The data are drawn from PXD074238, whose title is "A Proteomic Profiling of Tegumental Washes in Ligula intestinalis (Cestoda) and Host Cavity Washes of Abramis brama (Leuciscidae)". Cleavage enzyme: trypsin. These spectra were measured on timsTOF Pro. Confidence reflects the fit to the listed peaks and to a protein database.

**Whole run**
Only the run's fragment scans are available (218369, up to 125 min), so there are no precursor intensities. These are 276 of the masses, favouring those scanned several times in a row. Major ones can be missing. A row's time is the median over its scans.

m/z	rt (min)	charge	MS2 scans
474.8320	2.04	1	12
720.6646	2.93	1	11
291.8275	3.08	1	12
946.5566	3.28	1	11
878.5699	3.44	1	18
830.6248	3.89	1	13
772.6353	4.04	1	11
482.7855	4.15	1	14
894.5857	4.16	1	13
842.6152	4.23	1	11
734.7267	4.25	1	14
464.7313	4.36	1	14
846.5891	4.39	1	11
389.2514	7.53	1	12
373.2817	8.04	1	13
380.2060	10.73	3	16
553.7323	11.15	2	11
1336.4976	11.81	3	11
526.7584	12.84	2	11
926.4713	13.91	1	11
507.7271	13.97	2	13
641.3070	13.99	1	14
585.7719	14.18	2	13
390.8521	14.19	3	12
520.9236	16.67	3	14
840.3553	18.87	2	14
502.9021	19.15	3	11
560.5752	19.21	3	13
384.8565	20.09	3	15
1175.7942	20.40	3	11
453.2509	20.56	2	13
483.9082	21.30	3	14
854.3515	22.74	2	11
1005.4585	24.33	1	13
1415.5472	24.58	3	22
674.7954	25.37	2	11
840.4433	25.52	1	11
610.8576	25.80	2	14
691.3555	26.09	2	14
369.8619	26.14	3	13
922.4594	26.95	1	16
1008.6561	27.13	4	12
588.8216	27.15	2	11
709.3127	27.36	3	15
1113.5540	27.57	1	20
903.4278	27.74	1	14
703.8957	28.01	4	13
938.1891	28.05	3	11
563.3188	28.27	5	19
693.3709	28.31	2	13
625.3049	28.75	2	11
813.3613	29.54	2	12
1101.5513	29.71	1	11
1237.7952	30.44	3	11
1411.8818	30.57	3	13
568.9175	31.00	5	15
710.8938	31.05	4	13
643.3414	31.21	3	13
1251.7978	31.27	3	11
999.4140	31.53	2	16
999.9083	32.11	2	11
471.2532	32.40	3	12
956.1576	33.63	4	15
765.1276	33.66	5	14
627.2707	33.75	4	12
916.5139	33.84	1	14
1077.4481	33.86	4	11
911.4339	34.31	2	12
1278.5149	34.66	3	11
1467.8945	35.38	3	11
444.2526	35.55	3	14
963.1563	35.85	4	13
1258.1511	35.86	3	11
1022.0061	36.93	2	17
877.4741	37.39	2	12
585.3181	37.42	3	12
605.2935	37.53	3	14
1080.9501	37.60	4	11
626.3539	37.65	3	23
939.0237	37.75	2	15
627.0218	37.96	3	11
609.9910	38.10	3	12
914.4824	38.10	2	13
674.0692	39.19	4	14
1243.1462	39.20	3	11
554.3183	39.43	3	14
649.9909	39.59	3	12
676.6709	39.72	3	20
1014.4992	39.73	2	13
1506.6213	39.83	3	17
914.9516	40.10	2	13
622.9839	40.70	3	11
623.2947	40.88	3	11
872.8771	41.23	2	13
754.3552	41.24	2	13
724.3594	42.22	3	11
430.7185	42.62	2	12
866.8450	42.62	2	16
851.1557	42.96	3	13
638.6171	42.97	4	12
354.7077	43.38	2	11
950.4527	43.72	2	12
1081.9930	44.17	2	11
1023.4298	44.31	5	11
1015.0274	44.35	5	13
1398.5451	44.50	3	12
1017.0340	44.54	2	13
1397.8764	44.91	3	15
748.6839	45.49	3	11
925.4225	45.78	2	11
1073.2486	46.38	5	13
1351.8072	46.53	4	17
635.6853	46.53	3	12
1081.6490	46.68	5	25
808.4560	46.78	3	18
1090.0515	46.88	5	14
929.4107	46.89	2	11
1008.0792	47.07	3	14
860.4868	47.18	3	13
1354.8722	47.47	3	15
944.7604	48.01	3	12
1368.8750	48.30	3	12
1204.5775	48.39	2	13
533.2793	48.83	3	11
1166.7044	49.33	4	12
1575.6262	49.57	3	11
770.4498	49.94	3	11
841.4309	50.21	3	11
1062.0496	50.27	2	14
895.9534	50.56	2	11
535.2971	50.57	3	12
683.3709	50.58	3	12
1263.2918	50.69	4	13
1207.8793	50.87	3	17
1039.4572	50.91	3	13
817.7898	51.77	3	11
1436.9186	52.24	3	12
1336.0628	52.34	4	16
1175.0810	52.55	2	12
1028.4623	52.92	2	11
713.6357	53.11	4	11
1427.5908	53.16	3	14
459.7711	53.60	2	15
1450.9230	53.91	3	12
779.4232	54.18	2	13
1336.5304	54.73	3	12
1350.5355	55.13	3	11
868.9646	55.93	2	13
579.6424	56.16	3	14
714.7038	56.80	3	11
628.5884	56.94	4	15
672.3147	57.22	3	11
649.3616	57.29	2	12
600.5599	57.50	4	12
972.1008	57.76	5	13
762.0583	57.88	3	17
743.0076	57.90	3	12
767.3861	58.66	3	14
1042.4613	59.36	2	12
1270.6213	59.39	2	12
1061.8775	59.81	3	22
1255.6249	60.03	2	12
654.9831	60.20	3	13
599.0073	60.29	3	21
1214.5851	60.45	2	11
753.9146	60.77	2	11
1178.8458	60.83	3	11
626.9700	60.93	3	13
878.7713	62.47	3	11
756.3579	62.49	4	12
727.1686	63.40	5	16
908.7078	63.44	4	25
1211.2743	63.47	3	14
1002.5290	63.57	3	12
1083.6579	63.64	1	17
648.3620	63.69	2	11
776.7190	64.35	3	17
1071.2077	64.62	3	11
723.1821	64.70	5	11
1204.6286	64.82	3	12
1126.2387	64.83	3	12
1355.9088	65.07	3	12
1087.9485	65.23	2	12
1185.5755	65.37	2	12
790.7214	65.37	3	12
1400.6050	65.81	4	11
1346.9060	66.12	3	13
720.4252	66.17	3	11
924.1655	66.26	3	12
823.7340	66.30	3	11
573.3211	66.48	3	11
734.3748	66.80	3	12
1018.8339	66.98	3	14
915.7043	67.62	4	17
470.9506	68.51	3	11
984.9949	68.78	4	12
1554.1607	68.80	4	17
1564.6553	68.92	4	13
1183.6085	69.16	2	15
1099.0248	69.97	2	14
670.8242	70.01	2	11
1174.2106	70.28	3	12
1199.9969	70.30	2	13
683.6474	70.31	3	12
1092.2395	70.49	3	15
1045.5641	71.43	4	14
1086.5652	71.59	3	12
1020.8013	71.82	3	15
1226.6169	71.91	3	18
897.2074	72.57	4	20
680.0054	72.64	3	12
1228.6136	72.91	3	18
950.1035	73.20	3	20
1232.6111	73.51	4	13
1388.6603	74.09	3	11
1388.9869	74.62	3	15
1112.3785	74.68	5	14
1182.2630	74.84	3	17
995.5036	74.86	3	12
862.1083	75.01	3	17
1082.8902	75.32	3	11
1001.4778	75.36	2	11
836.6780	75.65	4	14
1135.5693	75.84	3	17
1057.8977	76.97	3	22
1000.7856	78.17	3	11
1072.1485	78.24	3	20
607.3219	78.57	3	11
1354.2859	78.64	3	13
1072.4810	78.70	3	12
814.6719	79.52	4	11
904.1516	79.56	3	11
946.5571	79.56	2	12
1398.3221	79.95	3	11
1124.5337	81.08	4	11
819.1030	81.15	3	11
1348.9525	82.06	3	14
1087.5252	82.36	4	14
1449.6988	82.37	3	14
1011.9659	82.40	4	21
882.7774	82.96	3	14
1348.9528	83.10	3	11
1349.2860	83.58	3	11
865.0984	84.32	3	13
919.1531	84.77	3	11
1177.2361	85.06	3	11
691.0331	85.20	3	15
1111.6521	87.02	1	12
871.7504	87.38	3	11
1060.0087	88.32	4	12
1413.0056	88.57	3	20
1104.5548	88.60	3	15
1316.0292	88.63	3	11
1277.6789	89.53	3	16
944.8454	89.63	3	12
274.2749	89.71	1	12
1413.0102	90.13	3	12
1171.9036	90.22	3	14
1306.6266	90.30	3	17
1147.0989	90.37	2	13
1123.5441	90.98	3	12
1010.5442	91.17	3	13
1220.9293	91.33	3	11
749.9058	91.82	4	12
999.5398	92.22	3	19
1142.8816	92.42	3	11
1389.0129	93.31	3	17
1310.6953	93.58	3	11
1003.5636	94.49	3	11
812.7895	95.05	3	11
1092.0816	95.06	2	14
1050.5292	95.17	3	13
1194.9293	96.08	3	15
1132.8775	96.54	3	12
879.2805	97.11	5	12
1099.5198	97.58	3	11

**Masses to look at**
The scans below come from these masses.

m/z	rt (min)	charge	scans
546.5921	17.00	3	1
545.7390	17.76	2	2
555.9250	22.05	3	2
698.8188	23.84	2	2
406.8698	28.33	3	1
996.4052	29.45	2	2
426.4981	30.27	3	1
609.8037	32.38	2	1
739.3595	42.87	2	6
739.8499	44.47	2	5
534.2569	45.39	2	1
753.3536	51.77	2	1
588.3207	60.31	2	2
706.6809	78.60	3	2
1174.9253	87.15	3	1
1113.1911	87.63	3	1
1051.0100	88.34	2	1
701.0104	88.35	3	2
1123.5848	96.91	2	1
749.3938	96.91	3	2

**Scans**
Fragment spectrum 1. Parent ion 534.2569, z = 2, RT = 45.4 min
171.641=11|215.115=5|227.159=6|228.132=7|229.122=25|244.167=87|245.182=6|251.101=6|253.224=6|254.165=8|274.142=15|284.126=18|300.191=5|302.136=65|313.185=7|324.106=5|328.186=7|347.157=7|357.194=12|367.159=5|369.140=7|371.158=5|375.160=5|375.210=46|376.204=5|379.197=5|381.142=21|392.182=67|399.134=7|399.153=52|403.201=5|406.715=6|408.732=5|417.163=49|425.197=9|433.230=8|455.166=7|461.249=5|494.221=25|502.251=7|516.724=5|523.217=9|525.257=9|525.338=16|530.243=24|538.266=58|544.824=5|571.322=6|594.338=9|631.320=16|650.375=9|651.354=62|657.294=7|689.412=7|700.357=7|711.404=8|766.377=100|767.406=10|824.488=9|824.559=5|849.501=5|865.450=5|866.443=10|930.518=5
Peak annotations:
ion	m/z
y2 +PK	244.167
y4 +FM[Oxidation]	538.266
y5 +L	651.354
y6 +D	766.377
y7 +V	865.450
y7^2	433.230
b3 +[Formyl]-SSV	302.136
b4 +D	417.163
b5 +L	530.243
b3-H2O	284.126
b4-H2O	399.153
a3	274.142
a5	502.251
p-H2O^2	525.257
int. VDL	328.186
Candidate sequences:
  [Formyl]-SSVDLFM[Oxidation]PK, probability 80%

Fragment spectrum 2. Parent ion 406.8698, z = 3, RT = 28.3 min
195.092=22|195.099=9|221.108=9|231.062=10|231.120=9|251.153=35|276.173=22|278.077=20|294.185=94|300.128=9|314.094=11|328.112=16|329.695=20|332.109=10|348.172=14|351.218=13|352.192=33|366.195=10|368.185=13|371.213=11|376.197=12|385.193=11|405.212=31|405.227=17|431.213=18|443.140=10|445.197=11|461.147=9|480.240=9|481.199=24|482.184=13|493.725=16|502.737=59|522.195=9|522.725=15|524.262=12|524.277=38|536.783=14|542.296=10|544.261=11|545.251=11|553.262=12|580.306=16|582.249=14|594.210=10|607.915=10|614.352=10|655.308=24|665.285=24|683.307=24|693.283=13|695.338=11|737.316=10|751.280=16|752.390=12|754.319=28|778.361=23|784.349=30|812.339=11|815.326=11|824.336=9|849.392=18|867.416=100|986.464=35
Peak annotations:
ion	m/z
y2 +FK	294.185
y4 +TE	524.277
y6 +DD	754.319
y7 +L	867.416
y8^2 +H	502.737
y9^2 +T	553.262
b3 +LTH	352.192
b5 +LD	580.306
b6 +D	695.338
b6^2	348.172
y2-H2O	276.173
y3-H2O	405.212
y7-H2O	849.392
y8-H2O	986.464
y8-H2O^2	493.725
y9-H2O^2	544.261
b7-H2O	778.361
int. DD	231.062
int. HL	251.153
int. DDT	332.109
Candidate sequences:
  LTHLDDTEFK, probability 99%

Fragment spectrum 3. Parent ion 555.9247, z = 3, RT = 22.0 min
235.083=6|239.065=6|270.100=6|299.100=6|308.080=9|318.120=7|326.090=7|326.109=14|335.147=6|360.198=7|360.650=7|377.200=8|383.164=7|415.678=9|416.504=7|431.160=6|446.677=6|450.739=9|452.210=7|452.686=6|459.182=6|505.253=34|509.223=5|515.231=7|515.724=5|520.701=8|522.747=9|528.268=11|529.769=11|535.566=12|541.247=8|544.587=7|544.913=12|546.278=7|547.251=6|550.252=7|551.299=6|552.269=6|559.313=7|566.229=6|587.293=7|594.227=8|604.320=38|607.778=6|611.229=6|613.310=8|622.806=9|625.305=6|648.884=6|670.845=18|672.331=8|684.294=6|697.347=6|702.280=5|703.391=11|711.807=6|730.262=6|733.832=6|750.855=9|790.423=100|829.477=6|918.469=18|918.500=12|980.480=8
Peak annotations:
ion	m/z
y2 +C[Carbamidomethyl]R	335.147
y4 +AV	505.253
y5 +V	604.320
y6 +V	703.391
y7 +S	790.423
y8 +Q	918.469
y9^2 +H	528.268
y12^2 +PST	670.845
y13^2 +C[Carbamidomethyl]	750.855
b2 +[Formyl]-HC[Carbamidomethyl]	326.090
b5 +PST	611.229
y2-NH3	318.120
y5-NH3	587.293
y8-H2O^2	450.739
y11-H2O^2	613.310
b2-H2O	308.080
b6-H2O	730.262
b11-H2O^2	607.778
p-NH3^3	550.252
Candidate sequences:
  [Formyl]-HC[Carbamidomethyl]PSTHQSVVAVC[Carbamidomethyl]R, probability 85%

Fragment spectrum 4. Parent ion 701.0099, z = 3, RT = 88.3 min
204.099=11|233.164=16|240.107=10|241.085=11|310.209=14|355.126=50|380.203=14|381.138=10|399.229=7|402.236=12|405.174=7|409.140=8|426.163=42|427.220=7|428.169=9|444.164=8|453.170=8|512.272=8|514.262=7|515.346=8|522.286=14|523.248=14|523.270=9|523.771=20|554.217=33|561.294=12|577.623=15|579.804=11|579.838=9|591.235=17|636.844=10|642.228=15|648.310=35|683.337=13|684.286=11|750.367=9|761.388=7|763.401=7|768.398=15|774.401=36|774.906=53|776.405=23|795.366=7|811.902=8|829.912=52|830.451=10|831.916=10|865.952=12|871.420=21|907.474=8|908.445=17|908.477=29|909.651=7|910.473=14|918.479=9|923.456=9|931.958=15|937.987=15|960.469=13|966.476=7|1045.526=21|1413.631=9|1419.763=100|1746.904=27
Peak annotations:
ion	m/z
y5	648.310
y6 +I	761.388
y7 +F	908.477
y8 +H	1045.526
y8^2	523.270
y9^2 +L	579.804
y12^2 +EFL	774.401
y14 +AQ	1746.904
b3 +[Gln->pyro-Glu]-QQD	355.126
b4 +A	426.163
b5 +Q	554.217
y8-H2O^2	514.262
y13-NH3^2	829.912
b4-NH3	409.140
y12^2 iso1	774.906
Candidate sequences:
  [Gln->pyro-Glu]-QQDAQEFLLHFINMVER, probability 99%

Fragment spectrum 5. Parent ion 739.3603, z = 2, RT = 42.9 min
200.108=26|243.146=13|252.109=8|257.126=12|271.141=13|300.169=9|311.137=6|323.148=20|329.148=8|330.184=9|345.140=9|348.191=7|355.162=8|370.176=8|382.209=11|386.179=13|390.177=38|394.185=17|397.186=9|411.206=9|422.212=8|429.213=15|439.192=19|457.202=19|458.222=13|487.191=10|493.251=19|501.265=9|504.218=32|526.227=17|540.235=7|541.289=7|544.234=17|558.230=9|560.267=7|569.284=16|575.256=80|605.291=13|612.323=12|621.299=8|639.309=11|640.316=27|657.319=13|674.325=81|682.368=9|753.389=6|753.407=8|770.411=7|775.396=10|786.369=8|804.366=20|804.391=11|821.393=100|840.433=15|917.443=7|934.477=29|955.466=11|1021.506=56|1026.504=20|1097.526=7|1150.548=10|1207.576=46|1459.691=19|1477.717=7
Peak annotations:
ion	m/z
y3 +HAY	390.177
y4 +N	504.218
y5 +A	575.256
y6 +V	674.325
y7 +F	821.393
y7^2	411.206
y8 +L	934.477
y9 +S	1021.506
y10 +E	1150.548
y11 +G	1207.576
b4	271.141
b6 +GE	457.202
b7 +S	544.234
b8 +L	657.319
b9 +F	804.391
y4-NH3	487.191
y5-NH3	558.230
y7-NH3	804.366
y8-NH3	917.443
b6-H2O	439.192
b7-H2O	526.227
b8-H2O	639.309
b9-H2O	786.369
b14-NH3^2	640.316
a4	243.146
int. NH	252.109
int. ANH	323.148
int. SLF-H2O	330.184
int. AGES	345.140
int. SLF	348.191
int. ANHA	394.185
int. VANH	422.212
Candidate sequences:
  GAAAGESLFVANHAY, probability 99%

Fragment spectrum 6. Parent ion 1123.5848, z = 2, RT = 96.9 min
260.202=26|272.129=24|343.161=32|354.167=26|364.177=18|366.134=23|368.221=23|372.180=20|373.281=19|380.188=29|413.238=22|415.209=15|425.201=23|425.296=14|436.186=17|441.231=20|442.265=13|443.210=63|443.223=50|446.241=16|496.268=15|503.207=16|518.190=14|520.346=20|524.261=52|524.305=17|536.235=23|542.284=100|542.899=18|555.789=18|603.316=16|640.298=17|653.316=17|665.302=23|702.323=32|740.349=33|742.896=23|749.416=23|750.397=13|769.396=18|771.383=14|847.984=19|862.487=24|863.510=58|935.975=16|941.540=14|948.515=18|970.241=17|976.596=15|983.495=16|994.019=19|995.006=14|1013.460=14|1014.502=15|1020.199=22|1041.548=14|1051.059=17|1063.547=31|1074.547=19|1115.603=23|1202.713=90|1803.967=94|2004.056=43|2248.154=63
Peak annotations:
ion	m/z
y2 +IK	260.202
y3 +L	373.281
y4 +F	520.346
y6 +DN	749.416
y7 +L	862.487
y10 +LNL	1202.713
y15	1803.967
y17 +EA	2004.056
b3 +ELE	372.180
b4 +A	443.210
b5 +V	542.284
b6 +C[Carbamidomethyl]	702.323
y17-NH3^2	994.019
b3-H2O	354.167
b4-H2O	425.201
int. QDV	343.161
int. LEAV	413.238
Candidate sequences:
  ELEAVC[Carbamidomethyl]QDVLNLLDNFLIK, probability 99%

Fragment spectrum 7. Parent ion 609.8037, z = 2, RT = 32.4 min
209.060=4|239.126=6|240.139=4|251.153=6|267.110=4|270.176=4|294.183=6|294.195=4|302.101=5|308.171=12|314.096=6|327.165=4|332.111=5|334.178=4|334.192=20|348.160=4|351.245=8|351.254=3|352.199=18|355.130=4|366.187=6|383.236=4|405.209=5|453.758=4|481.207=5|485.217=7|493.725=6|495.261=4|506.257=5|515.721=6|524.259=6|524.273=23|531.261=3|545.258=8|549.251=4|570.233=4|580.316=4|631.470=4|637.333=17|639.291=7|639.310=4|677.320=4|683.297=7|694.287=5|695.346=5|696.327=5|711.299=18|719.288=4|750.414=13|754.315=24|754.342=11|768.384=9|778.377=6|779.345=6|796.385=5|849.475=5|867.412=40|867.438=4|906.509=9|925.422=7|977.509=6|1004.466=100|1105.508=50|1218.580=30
Same neutral mass as scan 2, at another charge, but 4 min later. Shared peaks include scan 2's b3, b5, b6, y2, y4, y6 and y7.
Peak annotations:
ion	m/z
y2 +FK	294.183
y4 +TE	524.273
y5 +D	639.291
y6 +D	754.315
y7 +L	867.412
y8 +H	1004.466
y9 +T	1105.508
b3 +LTH	352.199
b5 +LD	580.316
b6 +D	695.346
b7 +T	796.385
b8 +E	925.422
y3-H2O	405.209
y4-H2O	506.257
y8-H2O^2	493.725
b3-H2O	334.192
b6-H2O	677.320
b7-H2O	778.377
int. HL	251.153
int. DDT	332.111
int. HLDD	481.207
Candidate sequences:
  LTHLDDTEFK, probability 99%

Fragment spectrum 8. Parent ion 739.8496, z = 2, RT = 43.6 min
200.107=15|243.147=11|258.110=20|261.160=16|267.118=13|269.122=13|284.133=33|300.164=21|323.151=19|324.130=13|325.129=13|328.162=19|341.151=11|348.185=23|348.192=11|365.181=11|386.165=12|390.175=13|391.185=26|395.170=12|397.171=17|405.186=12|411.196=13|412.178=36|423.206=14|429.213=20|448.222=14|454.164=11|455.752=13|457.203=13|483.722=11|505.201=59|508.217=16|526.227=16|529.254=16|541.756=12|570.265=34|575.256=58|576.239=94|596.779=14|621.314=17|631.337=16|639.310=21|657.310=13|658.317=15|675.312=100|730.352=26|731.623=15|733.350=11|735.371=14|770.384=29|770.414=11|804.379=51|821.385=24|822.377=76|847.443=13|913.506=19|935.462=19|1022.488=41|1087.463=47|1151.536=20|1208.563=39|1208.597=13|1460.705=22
Against scan 5, the neutral mass is about 0.98 Da heavier. Shared peaks include that scan's b6, b8, b9 and y3. Moved by the same mass: scan 5's y4 to 505.201, y5 to 576.239, y6 to 675.312, y7 to 822.377, y8 to 935.462.
Peak annotations:
ion	m/z
y3 +HAY	390.175
y4 +N[Deamidated]	505.201
y5 +A	576.239
y6 +V	675.312
y7 +F	822.377
y8 +L	935.462
y9 +S	1022.488
y10 +E	1151.536
y11 +G	1208.563
b3 +GAA	200.107
b5 +AG	328.162
b6 +E	457.203
b8 +SL	657.310
b9 +F	804.379
b7-H2O	526.227
b8-H2O	639.310
a5	300.164
int. AGE	258.110
int. LF	261.160
int. AN[Deamidated]H	324.130
int. SLF	348.192
Candidate sequences:
  GAAAGESLFVAN[Deamidated]HAY, probability 98%

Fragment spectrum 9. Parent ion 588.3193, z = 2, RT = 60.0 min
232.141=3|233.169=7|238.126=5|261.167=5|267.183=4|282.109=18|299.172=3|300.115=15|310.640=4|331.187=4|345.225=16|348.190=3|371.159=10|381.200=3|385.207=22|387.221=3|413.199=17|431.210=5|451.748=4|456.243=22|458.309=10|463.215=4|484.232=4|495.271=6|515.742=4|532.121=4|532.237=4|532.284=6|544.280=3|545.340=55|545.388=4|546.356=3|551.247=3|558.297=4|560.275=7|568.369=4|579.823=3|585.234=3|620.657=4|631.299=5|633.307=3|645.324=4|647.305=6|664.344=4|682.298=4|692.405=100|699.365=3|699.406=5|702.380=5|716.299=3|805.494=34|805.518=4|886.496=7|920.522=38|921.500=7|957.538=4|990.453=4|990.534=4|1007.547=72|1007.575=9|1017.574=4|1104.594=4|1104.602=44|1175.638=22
Peak annotations: no assignments
Candidate sequences: none found

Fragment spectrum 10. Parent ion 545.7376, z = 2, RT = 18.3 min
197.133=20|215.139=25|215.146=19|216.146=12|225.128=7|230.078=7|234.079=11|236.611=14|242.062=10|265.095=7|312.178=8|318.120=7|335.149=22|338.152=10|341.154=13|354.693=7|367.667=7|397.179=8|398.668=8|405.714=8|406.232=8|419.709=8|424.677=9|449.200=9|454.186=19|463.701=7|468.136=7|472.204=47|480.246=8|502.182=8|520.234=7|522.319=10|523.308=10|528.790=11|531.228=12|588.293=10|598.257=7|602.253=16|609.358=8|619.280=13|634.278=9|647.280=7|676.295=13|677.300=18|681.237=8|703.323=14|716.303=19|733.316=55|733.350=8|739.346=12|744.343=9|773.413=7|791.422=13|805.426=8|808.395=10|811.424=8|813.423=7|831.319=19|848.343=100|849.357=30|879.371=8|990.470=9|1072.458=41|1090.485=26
Peak annotations:
ion	m/z
y2 +C[Carbamidomethyl]R	335.149
y5 +GFH	676.295
y6 +G	733.316
y7 +D	848.343
y7^2	424.677
b5	472.204
b6 +F	619.280
y2-NH3	318.120
y4-NH3	602.253
y6-NH3	716.303
y7-NH3	831.319
b2-H2O	225.128
b4-H2O	397.179
b5-H2O	454.186
a2	215.139
int. DGG	230.078
Candidate sequences:
  [Formyl]-TIDGGFHC[Carbamidomethyl]R, probability 85%

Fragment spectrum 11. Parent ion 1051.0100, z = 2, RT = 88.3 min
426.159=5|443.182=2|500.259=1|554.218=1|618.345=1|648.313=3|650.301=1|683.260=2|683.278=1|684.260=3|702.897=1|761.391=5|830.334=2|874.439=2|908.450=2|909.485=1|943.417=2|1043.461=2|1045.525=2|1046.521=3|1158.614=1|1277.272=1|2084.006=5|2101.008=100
Same neutral mass as scan 4, in a different charge state and at about the same time. Recurring here: scan 4's b4, b5, y5, y6 and y8.
Peak annotations:
ion	m/z
y5	648.313
y6 +I	761.391
y7 +F	908.450
y8 +H	1045.525
y9 +L	1158.614
b4	426.159
b5 +Q	554.218
b6 +E	683.260
b7 +F	830.334
b8 +L	943.417
p	2101.008
Candidate sequences:
  [Gln->pyro-Glu]-QQDAQEFLLHFINMVER, probability 99%

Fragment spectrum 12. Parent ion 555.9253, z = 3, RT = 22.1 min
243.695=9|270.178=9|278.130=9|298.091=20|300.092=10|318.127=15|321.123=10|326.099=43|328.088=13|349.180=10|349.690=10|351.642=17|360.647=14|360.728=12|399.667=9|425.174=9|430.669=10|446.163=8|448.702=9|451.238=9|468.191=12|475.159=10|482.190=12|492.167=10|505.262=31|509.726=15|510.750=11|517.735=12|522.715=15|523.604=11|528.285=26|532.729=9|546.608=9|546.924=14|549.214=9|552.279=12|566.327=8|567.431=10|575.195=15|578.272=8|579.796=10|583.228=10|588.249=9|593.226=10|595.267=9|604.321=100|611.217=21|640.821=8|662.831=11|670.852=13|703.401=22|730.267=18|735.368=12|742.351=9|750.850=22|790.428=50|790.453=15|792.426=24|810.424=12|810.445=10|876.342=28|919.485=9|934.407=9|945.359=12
The same precursor as scan 3 and at about the same time. The peaks in common include that scan's b5, y4, y5, y6, y7, y12^2 and y13^2.
Peak annotations:
ion	m/z
y4	505.262
y5 +V	604.321
y6 +V	703.401
y7 +S	790.428
y12^2	670.852
y13^2 +C[Carbamidomethyl]	750.850
b5	611.217
b7 +HQ	876.342
b8^2 +S	482.190
y2-NH3	318.127
y8-NH3^2	451.238
y13-NH3^2	742.351
b4-H2O	492.167
b6-H2O	730.267
b8-H2O	945.359
b9-H2O^2	522.715
a5	583.228
Candidate sequences:
  [Formyl]-HC[Carbamidomethyl]PSTHQSVVAVC[Carbamidomethyl]R, probability 85%

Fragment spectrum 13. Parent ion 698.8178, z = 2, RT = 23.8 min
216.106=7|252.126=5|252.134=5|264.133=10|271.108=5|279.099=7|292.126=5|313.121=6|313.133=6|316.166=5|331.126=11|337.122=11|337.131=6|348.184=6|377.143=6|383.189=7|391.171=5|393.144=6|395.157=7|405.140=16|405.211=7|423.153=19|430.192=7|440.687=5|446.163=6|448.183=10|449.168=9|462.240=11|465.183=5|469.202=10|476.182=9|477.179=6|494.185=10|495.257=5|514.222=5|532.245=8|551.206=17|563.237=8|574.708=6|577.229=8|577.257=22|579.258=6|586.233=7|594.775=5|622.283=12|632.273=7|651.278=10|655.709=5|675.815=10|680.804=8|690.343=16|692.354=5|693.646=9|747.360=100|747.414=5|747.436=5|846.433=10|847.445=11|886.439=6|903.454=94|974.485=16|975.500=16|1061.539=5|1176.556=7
Peak annotations:
ion	m/z
y3 +NSK	348.184
y4 +G	405.211
y5 +G	462.240
y6 +D	577.257
y7 +I	690.343
y8 +G	747.360
y9 +V	846.433
y10 +G	903.454
y11 +A	974.485
y12 +S	1061.539
y13 +D	1176.556
b4	423.153
b5 +A	494.185
b6 +G	551.206
y10-NH3	886.439
b4-H2O	405.140
b5-H2O	476.182
b7-H2O	632.273
a4	395.157
int. YD	279.099
int. DSAG	331.126
Candidate sequences:
  GYDSAGVGIDGGNSK, probability 99%

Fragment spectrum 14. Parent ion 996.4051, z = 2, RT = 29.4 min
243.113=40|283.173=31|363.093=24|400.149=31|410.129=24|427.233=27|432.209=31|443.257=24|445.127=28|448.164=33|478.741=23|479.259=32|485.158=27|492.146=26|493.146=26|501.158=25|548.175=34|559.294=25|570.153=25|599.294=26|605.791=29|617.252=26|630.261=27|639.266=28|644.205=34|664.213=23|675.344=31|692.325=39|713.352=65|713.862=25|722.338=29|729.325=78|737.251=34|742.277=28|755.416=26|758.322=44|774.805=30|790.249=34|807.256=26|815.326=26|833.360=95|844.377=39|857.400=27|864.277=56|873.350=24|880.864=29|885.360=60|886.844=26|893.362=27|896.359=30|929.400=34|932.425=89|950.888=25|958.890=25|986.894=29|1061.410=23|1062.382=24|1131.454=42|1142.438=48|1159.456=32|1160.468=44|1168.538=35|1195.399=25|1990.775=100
Peak annotations:
ion	m/z
y5	559.294
y7 +C[Carbamidomethyl]N	833.360
y8 +V	932.425
b3 +DSC[Carbamidomethyl]	363.093
b5 +QG	548.175
b8 +DSG	807.256
b9 +G	864.277
b12 +PVV	1159.456
y11-NH3	1168.538
b12-NH3	1142.438
b12 iso1	1160.468
Candidate sequences:
  DSC[Carbamidomethyl]QGDSGGPVVC[Carbamidomethyl]NNQLQG, probability 85%

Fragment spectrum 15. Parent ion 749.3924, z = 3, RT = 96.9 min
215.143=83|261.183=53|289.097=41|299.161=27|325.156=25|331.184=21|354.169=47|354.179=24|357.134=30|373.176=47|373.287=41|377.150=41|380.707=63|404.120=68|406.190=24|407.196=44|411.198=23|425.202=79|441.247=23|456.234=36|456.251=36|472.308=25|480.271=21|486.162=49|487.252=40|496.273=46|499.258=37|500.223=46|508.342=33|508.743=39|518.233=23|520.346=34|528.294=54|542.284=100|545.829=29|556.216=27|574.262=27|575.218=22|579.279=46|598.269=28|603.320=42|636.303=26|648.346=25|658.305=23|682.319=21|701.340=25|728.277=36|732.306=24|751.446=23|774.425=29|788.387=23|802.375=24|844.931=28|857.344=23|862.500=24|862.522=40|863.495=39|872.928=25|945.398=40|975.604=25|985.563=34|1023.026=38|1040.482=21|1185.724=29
Same neutral mass as scan 6, in a different charge state and at about the same time. The peaks in common include that scan's b5, y3, y4 and y7.
Peak annotations:
ion	m/z
y3 +LIK	373.287
y4 +F	520.346
y7 +LDN	862.500
y8 +L	975.604
b5	542.284
b8 +C[Carbamidomethyl]QD	945.398
b3-H2O	354.169
b4-H2O	425.202
a2	215.143
Candidate sequences:
  ELEAVC[Carbamidomethyl]QDVLNLLDNFLIK, probability 90%

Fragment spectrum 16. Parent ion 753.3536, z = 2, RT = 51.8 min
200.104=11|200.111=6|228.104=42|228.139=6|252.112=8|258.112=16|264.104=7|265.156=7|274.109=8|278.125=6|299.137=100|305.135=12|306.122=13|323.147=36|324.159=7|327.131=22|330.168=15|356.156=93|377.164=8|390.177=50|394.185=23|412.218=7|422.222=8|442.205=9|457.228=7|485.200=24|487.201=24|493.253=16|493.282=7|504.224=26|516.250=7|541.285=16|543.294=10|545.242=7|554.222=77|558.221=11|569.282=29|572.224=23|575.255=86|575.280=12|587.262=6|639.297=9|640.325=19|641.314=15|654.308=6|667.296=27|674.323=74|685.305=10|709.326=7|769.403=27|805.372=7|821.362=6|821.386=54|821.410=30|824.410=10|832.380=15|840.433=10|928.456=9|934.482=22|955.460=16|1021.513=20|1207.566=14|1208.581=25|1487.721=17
Against scan 5, the neutral mass is about 27.99 Da heavier. Recurring here: scan 5's y3, y4, y5, y6, y7, y8, y9 and y11. Shifted by that mass: scan 5's b4 to 299.137, b6 to 485.200, b7 to 572.224, b8 to 685.305, b9 to 832.380.
Peak annotations:
ion	m/z
y3 +HAY	390.177
y4 +N	504.224
y5 +A	575.255
y6 +V	674.323
y7 +F	821.386
y8 +L	934.482
y9 +S	1021.513
y11 +GE	1207.566
b4	299.137
b5 +G	356.156
b6 +E	485.200
b7 +S	572.224
b8 +L	685.305
b9 +F	832.380
y4-NH3	487.201
y5-NH3	558.221
b7-H2O	554.222
b8-H2O	667.296
b14-NH3^2	654.308
a3	200.104
int. ANH	323.147
int. ESL	330.168
int. ANHA	394.185
Candidate sequences:
  [Formyl]-GAAAGESLFVANHAY, probability 80%

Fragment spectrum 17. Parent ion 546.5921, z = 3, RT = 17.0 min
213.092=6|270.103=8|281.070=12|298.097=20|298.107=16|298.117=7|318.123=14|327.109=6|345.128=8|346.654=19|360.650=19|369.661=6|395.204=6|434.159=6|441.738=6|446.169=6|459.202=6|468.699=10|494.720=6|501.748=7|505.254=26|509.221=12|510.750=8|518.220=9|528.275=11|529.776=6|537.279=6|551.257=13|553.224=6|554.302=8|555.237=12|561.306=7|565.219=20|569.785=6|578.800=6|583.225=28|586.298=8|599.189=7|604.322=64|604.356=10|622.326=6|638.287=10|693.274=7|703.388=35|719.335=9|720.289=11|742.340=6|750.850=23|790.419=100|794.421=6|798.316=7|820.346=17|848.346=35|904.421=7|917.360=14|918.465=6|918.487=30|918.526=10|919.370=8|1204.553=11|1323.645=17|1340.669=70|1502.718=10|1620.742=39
Against scan 3, the neutral mass is about 28.00 Da lighter. Recurring here: that scan's y4, y5, y6, y7, y8, y9^2 and y13^2. Moved by the same mass: that scan's b2 to 298.097, b5 to 583.225.
Peak annotations:
ion	m/z
y4	505.254
y5 +V	604.322
y6 +V	703.388
y7 +S	790.419
y8 +Q	918.487
y9^2 +H	528.275
y10^2 +T	578.800
y11^2 +S	622.326
y12 +P	1340.669
y13^2 +C[Carbamidomethyl]	750.850
b2 +HC[Carbamidomethyl]	298.097
b5 +PST	583.225
b6 +H	720.289
b6^2	360.650
b7 +Q	848.346
b11	1204.553
y2-NH3	318.123
y10-H2O^2	569.785
y12-NH3	1323.645
y13-NH3^2	742.340
b5-H2O	565.219
b8-H2O	917.360
b9-NH3^2	509.221
a2	270.103
a5	555.237
a7	820.346
int. C[Carbamidomethyl]PST	446.169
int. PSTHQ	551.257
int. PSTHQS	638.287
Candidate sequences:
  HC[Carbamidomethyl]PSTHQSVVAVC[Carbamidomethyl]R, probability 99%

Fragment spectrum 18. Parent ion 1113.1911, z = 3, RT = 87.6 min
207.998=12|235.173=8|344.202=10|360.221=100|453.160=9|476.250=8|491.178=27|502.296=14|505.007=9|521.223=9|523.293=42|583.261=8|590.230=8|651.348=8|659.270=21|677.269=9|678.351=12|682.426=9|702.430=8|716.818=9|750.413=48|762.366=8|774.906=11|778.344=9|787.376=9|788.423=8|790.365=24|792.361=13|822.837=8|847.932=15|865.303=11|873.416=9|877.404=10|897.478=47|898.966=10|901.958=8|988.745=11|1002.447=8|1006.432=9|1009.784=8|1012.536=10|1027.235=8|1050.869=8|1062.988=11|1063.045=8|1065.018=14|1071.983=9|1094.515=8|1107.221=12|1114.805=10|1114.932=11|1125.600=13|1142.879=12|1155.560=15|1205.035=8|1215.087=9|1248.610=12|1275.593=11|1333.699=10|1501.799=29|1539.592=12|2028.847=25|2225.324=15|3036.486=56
Peak annotations:
ion	m/z
y3 +NVK	360.221
y4 +Y	523.293
y5 +Q	651.348
y6 +V	750.413
y7 +F	897.478
y9 +DL	1125.600
y14^2	847.932
y18^2	1094.515
y13-H2O^2	774.906
y20-H2O^2	1215.087
Candidate sequences:
  AEM[Oxidation]DNVITQMDNYTQQELADLFVQYNVK as its M+1 isotope, probability 75%

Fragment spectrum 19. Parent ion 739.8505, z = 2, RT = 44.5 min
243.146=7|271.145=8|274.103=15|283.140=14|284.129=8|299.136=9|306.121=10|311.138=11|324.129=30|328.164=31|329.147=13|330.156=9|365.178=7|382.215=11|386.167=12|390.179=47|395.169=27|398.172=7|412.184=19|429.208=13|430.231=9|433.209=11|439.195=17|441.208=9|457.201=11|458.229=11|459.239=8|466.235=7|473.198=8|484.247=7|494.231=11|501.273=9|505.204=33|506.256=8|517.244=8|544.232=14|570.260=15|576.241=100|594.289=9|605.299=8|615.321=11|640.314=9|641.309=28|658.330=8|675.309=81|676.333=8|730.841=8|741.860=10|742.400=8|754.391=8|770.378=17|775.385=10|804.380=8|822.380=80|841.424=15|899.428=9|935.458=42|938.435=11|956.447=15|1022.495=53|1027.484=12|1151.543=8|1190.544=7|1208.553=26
The same precursor as scan 8. Recurring here: scan 8's y4, y5, y6, y7, y8, y9, y10 and y11.
Peak annotations:
ion	m/z
y3 +HAY	390.179
y4 +N[Deamidated]	505.204
y5 +A	576.241
y6 +V	675.309
y7 +F	822.380
y8 +L	935.458
y9 +S	1022.495
y10 +E	1151.543
y11 +G	1208.553
y12^2 +A	640.314
b4	271.145
b5 +G	328.164
b6 +E	457.201
b7 +S	544.232
b9 +LF	804.380
y11-H2O	1190.544
b6-H2O	439.195
a4	243.146
a6	429.208
p-H2O^2	730.841
int. GES	274.103
int. AN[Deamidated]H	324.129
int. AAGE	329.147
int. AN[Deamidated]HA	395.169
int. FVAN[Deamidated]	433.209
Candidate sequences:
  GAAAGESLFVAN[Deamidated]HAY, probability 98%

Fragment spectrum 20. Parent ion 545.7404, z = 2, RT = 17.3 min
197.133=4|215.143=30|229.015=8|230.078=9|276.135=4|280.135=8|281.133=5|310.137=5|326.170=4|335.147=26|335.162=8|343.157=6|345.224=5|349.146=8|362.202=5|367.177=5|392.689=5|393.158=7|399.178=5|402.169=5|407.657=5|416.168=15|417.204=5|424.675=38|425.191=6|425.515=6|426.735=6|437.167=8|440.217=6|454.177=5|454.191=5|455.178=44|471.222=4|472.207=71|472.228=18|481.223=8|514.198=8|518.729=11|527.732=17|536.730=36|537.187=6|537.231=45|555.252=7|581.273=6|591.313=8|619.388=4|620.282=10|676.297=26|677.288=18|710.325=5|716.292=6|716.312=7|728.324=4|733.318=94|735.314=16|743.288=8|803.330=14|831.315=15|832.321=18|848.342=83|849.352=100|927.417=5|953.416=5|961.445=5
Same precursor as scan 10. Shared peaks include scan 10's b5, y2, y5, y6, y7 and y7^2.
Peak annotations:
ion	m/z
y2 +C[Carbamidomethyl]R	335.147
y4^2 +FH	310.137
y5 +G	676.297
y6 +G	733.318
y7 +D	848.342
y7^2	424.675
y8 +I	961.445
y8^2	481.223
b5	472.207
y3-NH3	455.178
y6-NH3	716.292
y7-NH3	831.315
y7-NH3^2	416.168
b5-H2O	454.191
p-H2O^2	536.730
p-NH3^2	537.231
int. DGG	230.078
int. GGFH	399.178
Candidate sequences:
  [Formyl]-TIDGGFHC[Carbamidomethyl]R, probability 85%

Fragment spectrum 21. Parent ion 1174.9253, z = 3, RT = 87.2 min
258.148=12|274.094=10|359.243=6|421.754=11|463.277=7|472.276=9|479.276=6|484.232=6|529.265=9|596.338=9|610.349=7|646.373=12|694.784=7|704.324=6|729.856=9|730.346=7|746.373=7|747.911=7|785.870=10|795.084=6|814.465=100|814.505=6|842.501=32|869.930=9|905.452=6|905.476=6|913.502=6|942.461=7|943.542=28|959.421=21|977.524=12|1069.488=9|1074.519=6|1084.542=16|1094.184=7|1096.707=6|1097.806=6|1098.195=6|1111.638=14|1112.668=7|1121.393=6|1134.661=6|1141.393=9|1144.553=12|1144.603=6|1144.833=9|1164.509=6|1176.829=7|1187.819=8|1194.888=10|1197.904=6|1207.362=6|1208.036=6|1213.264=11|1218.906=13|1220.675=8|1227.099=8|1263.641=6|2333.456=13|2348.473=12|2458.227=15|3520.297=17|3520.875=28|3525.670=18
Peak annotations:
ion	m/z
y7	814.465
b5	529.265
b9	959.421
y2-H2O	258.148
Candidate sequences:
  EATNLC[Carbamidomethyl]NGVLASLNLPAALEDLSGDAVPQSILEK, probability 60%

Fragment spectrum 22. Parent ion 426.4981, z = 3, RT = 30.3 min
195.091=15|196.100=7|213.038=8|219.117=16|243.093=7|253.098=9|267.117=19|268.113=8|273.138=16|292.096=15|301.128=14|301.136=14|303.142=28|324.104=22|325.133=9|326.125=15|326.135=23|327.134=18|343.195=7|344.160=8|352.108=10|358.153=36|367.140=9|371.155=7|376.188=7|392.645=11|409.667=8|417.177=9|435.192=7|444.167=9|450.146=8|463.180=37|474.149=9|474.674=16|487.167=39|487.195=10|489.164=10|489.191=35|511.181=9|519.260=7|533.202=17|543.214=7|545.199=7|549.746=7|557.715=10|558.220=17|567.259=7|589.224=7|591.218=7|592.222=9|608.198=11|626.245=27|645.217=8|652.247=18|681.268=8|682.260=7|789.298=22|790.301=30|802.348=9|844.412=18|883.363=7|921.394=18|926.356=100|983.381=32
Peak annotations:
ion	m/z
y2 +FH	303.142
y3 +C[Carbamidomethyl]	463.180
y4 +Y	626.245
y5 +Y	789.298
y6 +H	926.356
y7 +G	983.381
y8^2 +M	557.715
b4	489.191
b5 +Y	652.247
a2	267.117
int. MGH	326.125
int. GHY	358.153
int. YYC[Carbamidomethyl]	487.167
Candidate sequences:
  YMGHYYC[Carbamidomethyl]FH, probability 99%

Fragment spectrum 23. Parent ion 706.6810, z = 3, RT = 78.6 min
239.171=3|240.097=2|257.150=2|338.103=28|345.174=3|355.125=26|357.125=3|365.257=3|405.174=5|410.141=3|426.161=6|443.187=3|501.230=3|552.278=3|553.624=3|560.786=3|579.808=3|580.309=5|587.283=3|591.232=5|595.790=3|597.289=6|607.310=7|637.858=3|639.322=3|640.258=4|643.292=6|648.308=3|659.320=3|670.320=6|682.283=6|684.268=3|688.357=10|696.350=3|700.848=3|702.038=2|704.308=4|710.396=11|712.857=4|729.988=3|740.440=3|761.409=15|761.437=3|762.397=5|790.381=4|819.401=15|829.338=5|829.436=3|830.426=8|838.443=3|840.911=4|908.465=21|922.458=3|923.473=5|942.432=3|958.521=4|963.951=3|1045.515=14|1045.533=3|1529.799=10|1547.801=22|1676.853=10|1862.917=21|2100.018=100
Compared with scan 4, the neutral mass is about 17.01 Da heavier. The peaks in common include scan 4's y5, y7, y8 and y9^2. Shifted by that mass: that scan's b4 to 443.187.
Peak annotations:
ion	m/z
y5	648.308
y6 +I	761.409
y7 +F	908.465
y8 +H	1045.533
y9^2 +L	579.808
y12 +EFL	1547.801
y13^2 +Q	838.443
b4	443.187
y12-H2O	1529.799
y13-H2O^2	829.436
y15-H2O^2	922.458
b2-NH3	240.097
b3-NH3	355.125
b4-NH3	426.161
b6-H2O	682.283
b7-H2O	829.338
b8-H2O	942.432
b10-NH3^2	597.289
b11-H2O^2	670.320
b16-NH3^2	963.951
int. QEF	405.174
Candidate sequences:
  QQDAQEFLLHFINMVER, probability 90%

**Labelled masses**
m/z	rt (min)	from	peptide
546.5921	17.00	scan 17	HC[Carbamidomethyl]PSTHQSVVAVC[Carbamidomethyl]R
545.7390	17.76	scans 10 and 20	[Formyl]-TIDGGFHC[Carbamidomethyl]R
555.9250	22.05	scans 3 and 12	[Formyl]-HC[Carbamidomethyl]PSTHQSVVAVC[Carbamidomethyl]R
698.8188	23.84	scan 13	GYDSAGVGIDGGNSK
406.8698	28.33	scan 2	LTHLDDTEFK
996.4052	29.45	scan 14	DSC[Carbamidomethyl]QGDSGGPVVC[Carbamidomethyl]NNQLQG
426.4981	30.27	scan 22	YMGHYYC[Carbamidomethyl]FH
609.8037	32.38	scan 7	LTHLDDTEFK
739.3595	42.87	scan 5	GAAAGESLFVANHAY
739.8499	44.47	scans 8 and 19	GAAAGESLFVAN[Deamidated]HAY
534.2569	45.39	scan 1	[Formyl]-SSVDLFM[Oxidation]PK (uncertain)
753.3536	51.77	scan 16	[Formyl]-GAAAGESLFVANHAY (uncertain)
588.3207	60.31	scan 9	unknown
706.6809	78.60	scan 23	QQDAQEFLLHFINMVER
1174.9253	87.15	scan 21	EATNLC[Carbamidomethyl]NGVLASLNLPAALEDLSGDAVPQSILEK (uncertain)
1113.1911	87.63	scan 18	AEM[Oxidation]DNVITQMDNYTQQELADLFVQYNVK as its M+1 isotope (uncertain)
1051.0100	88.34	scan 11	[Gln->pyro-Glu]-QQDAQEFLLHFINMVER
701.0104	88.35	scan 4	[Gln->pyro-Glu]-QQDAQEFLLHFINMVER
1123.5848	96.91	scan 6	ELEAVC[Carbamidomethyl]QDVLNLLDNFLIK
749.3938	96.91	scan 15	ELEAVC[Carbamidomethyl]QDVLNLLDNFLIK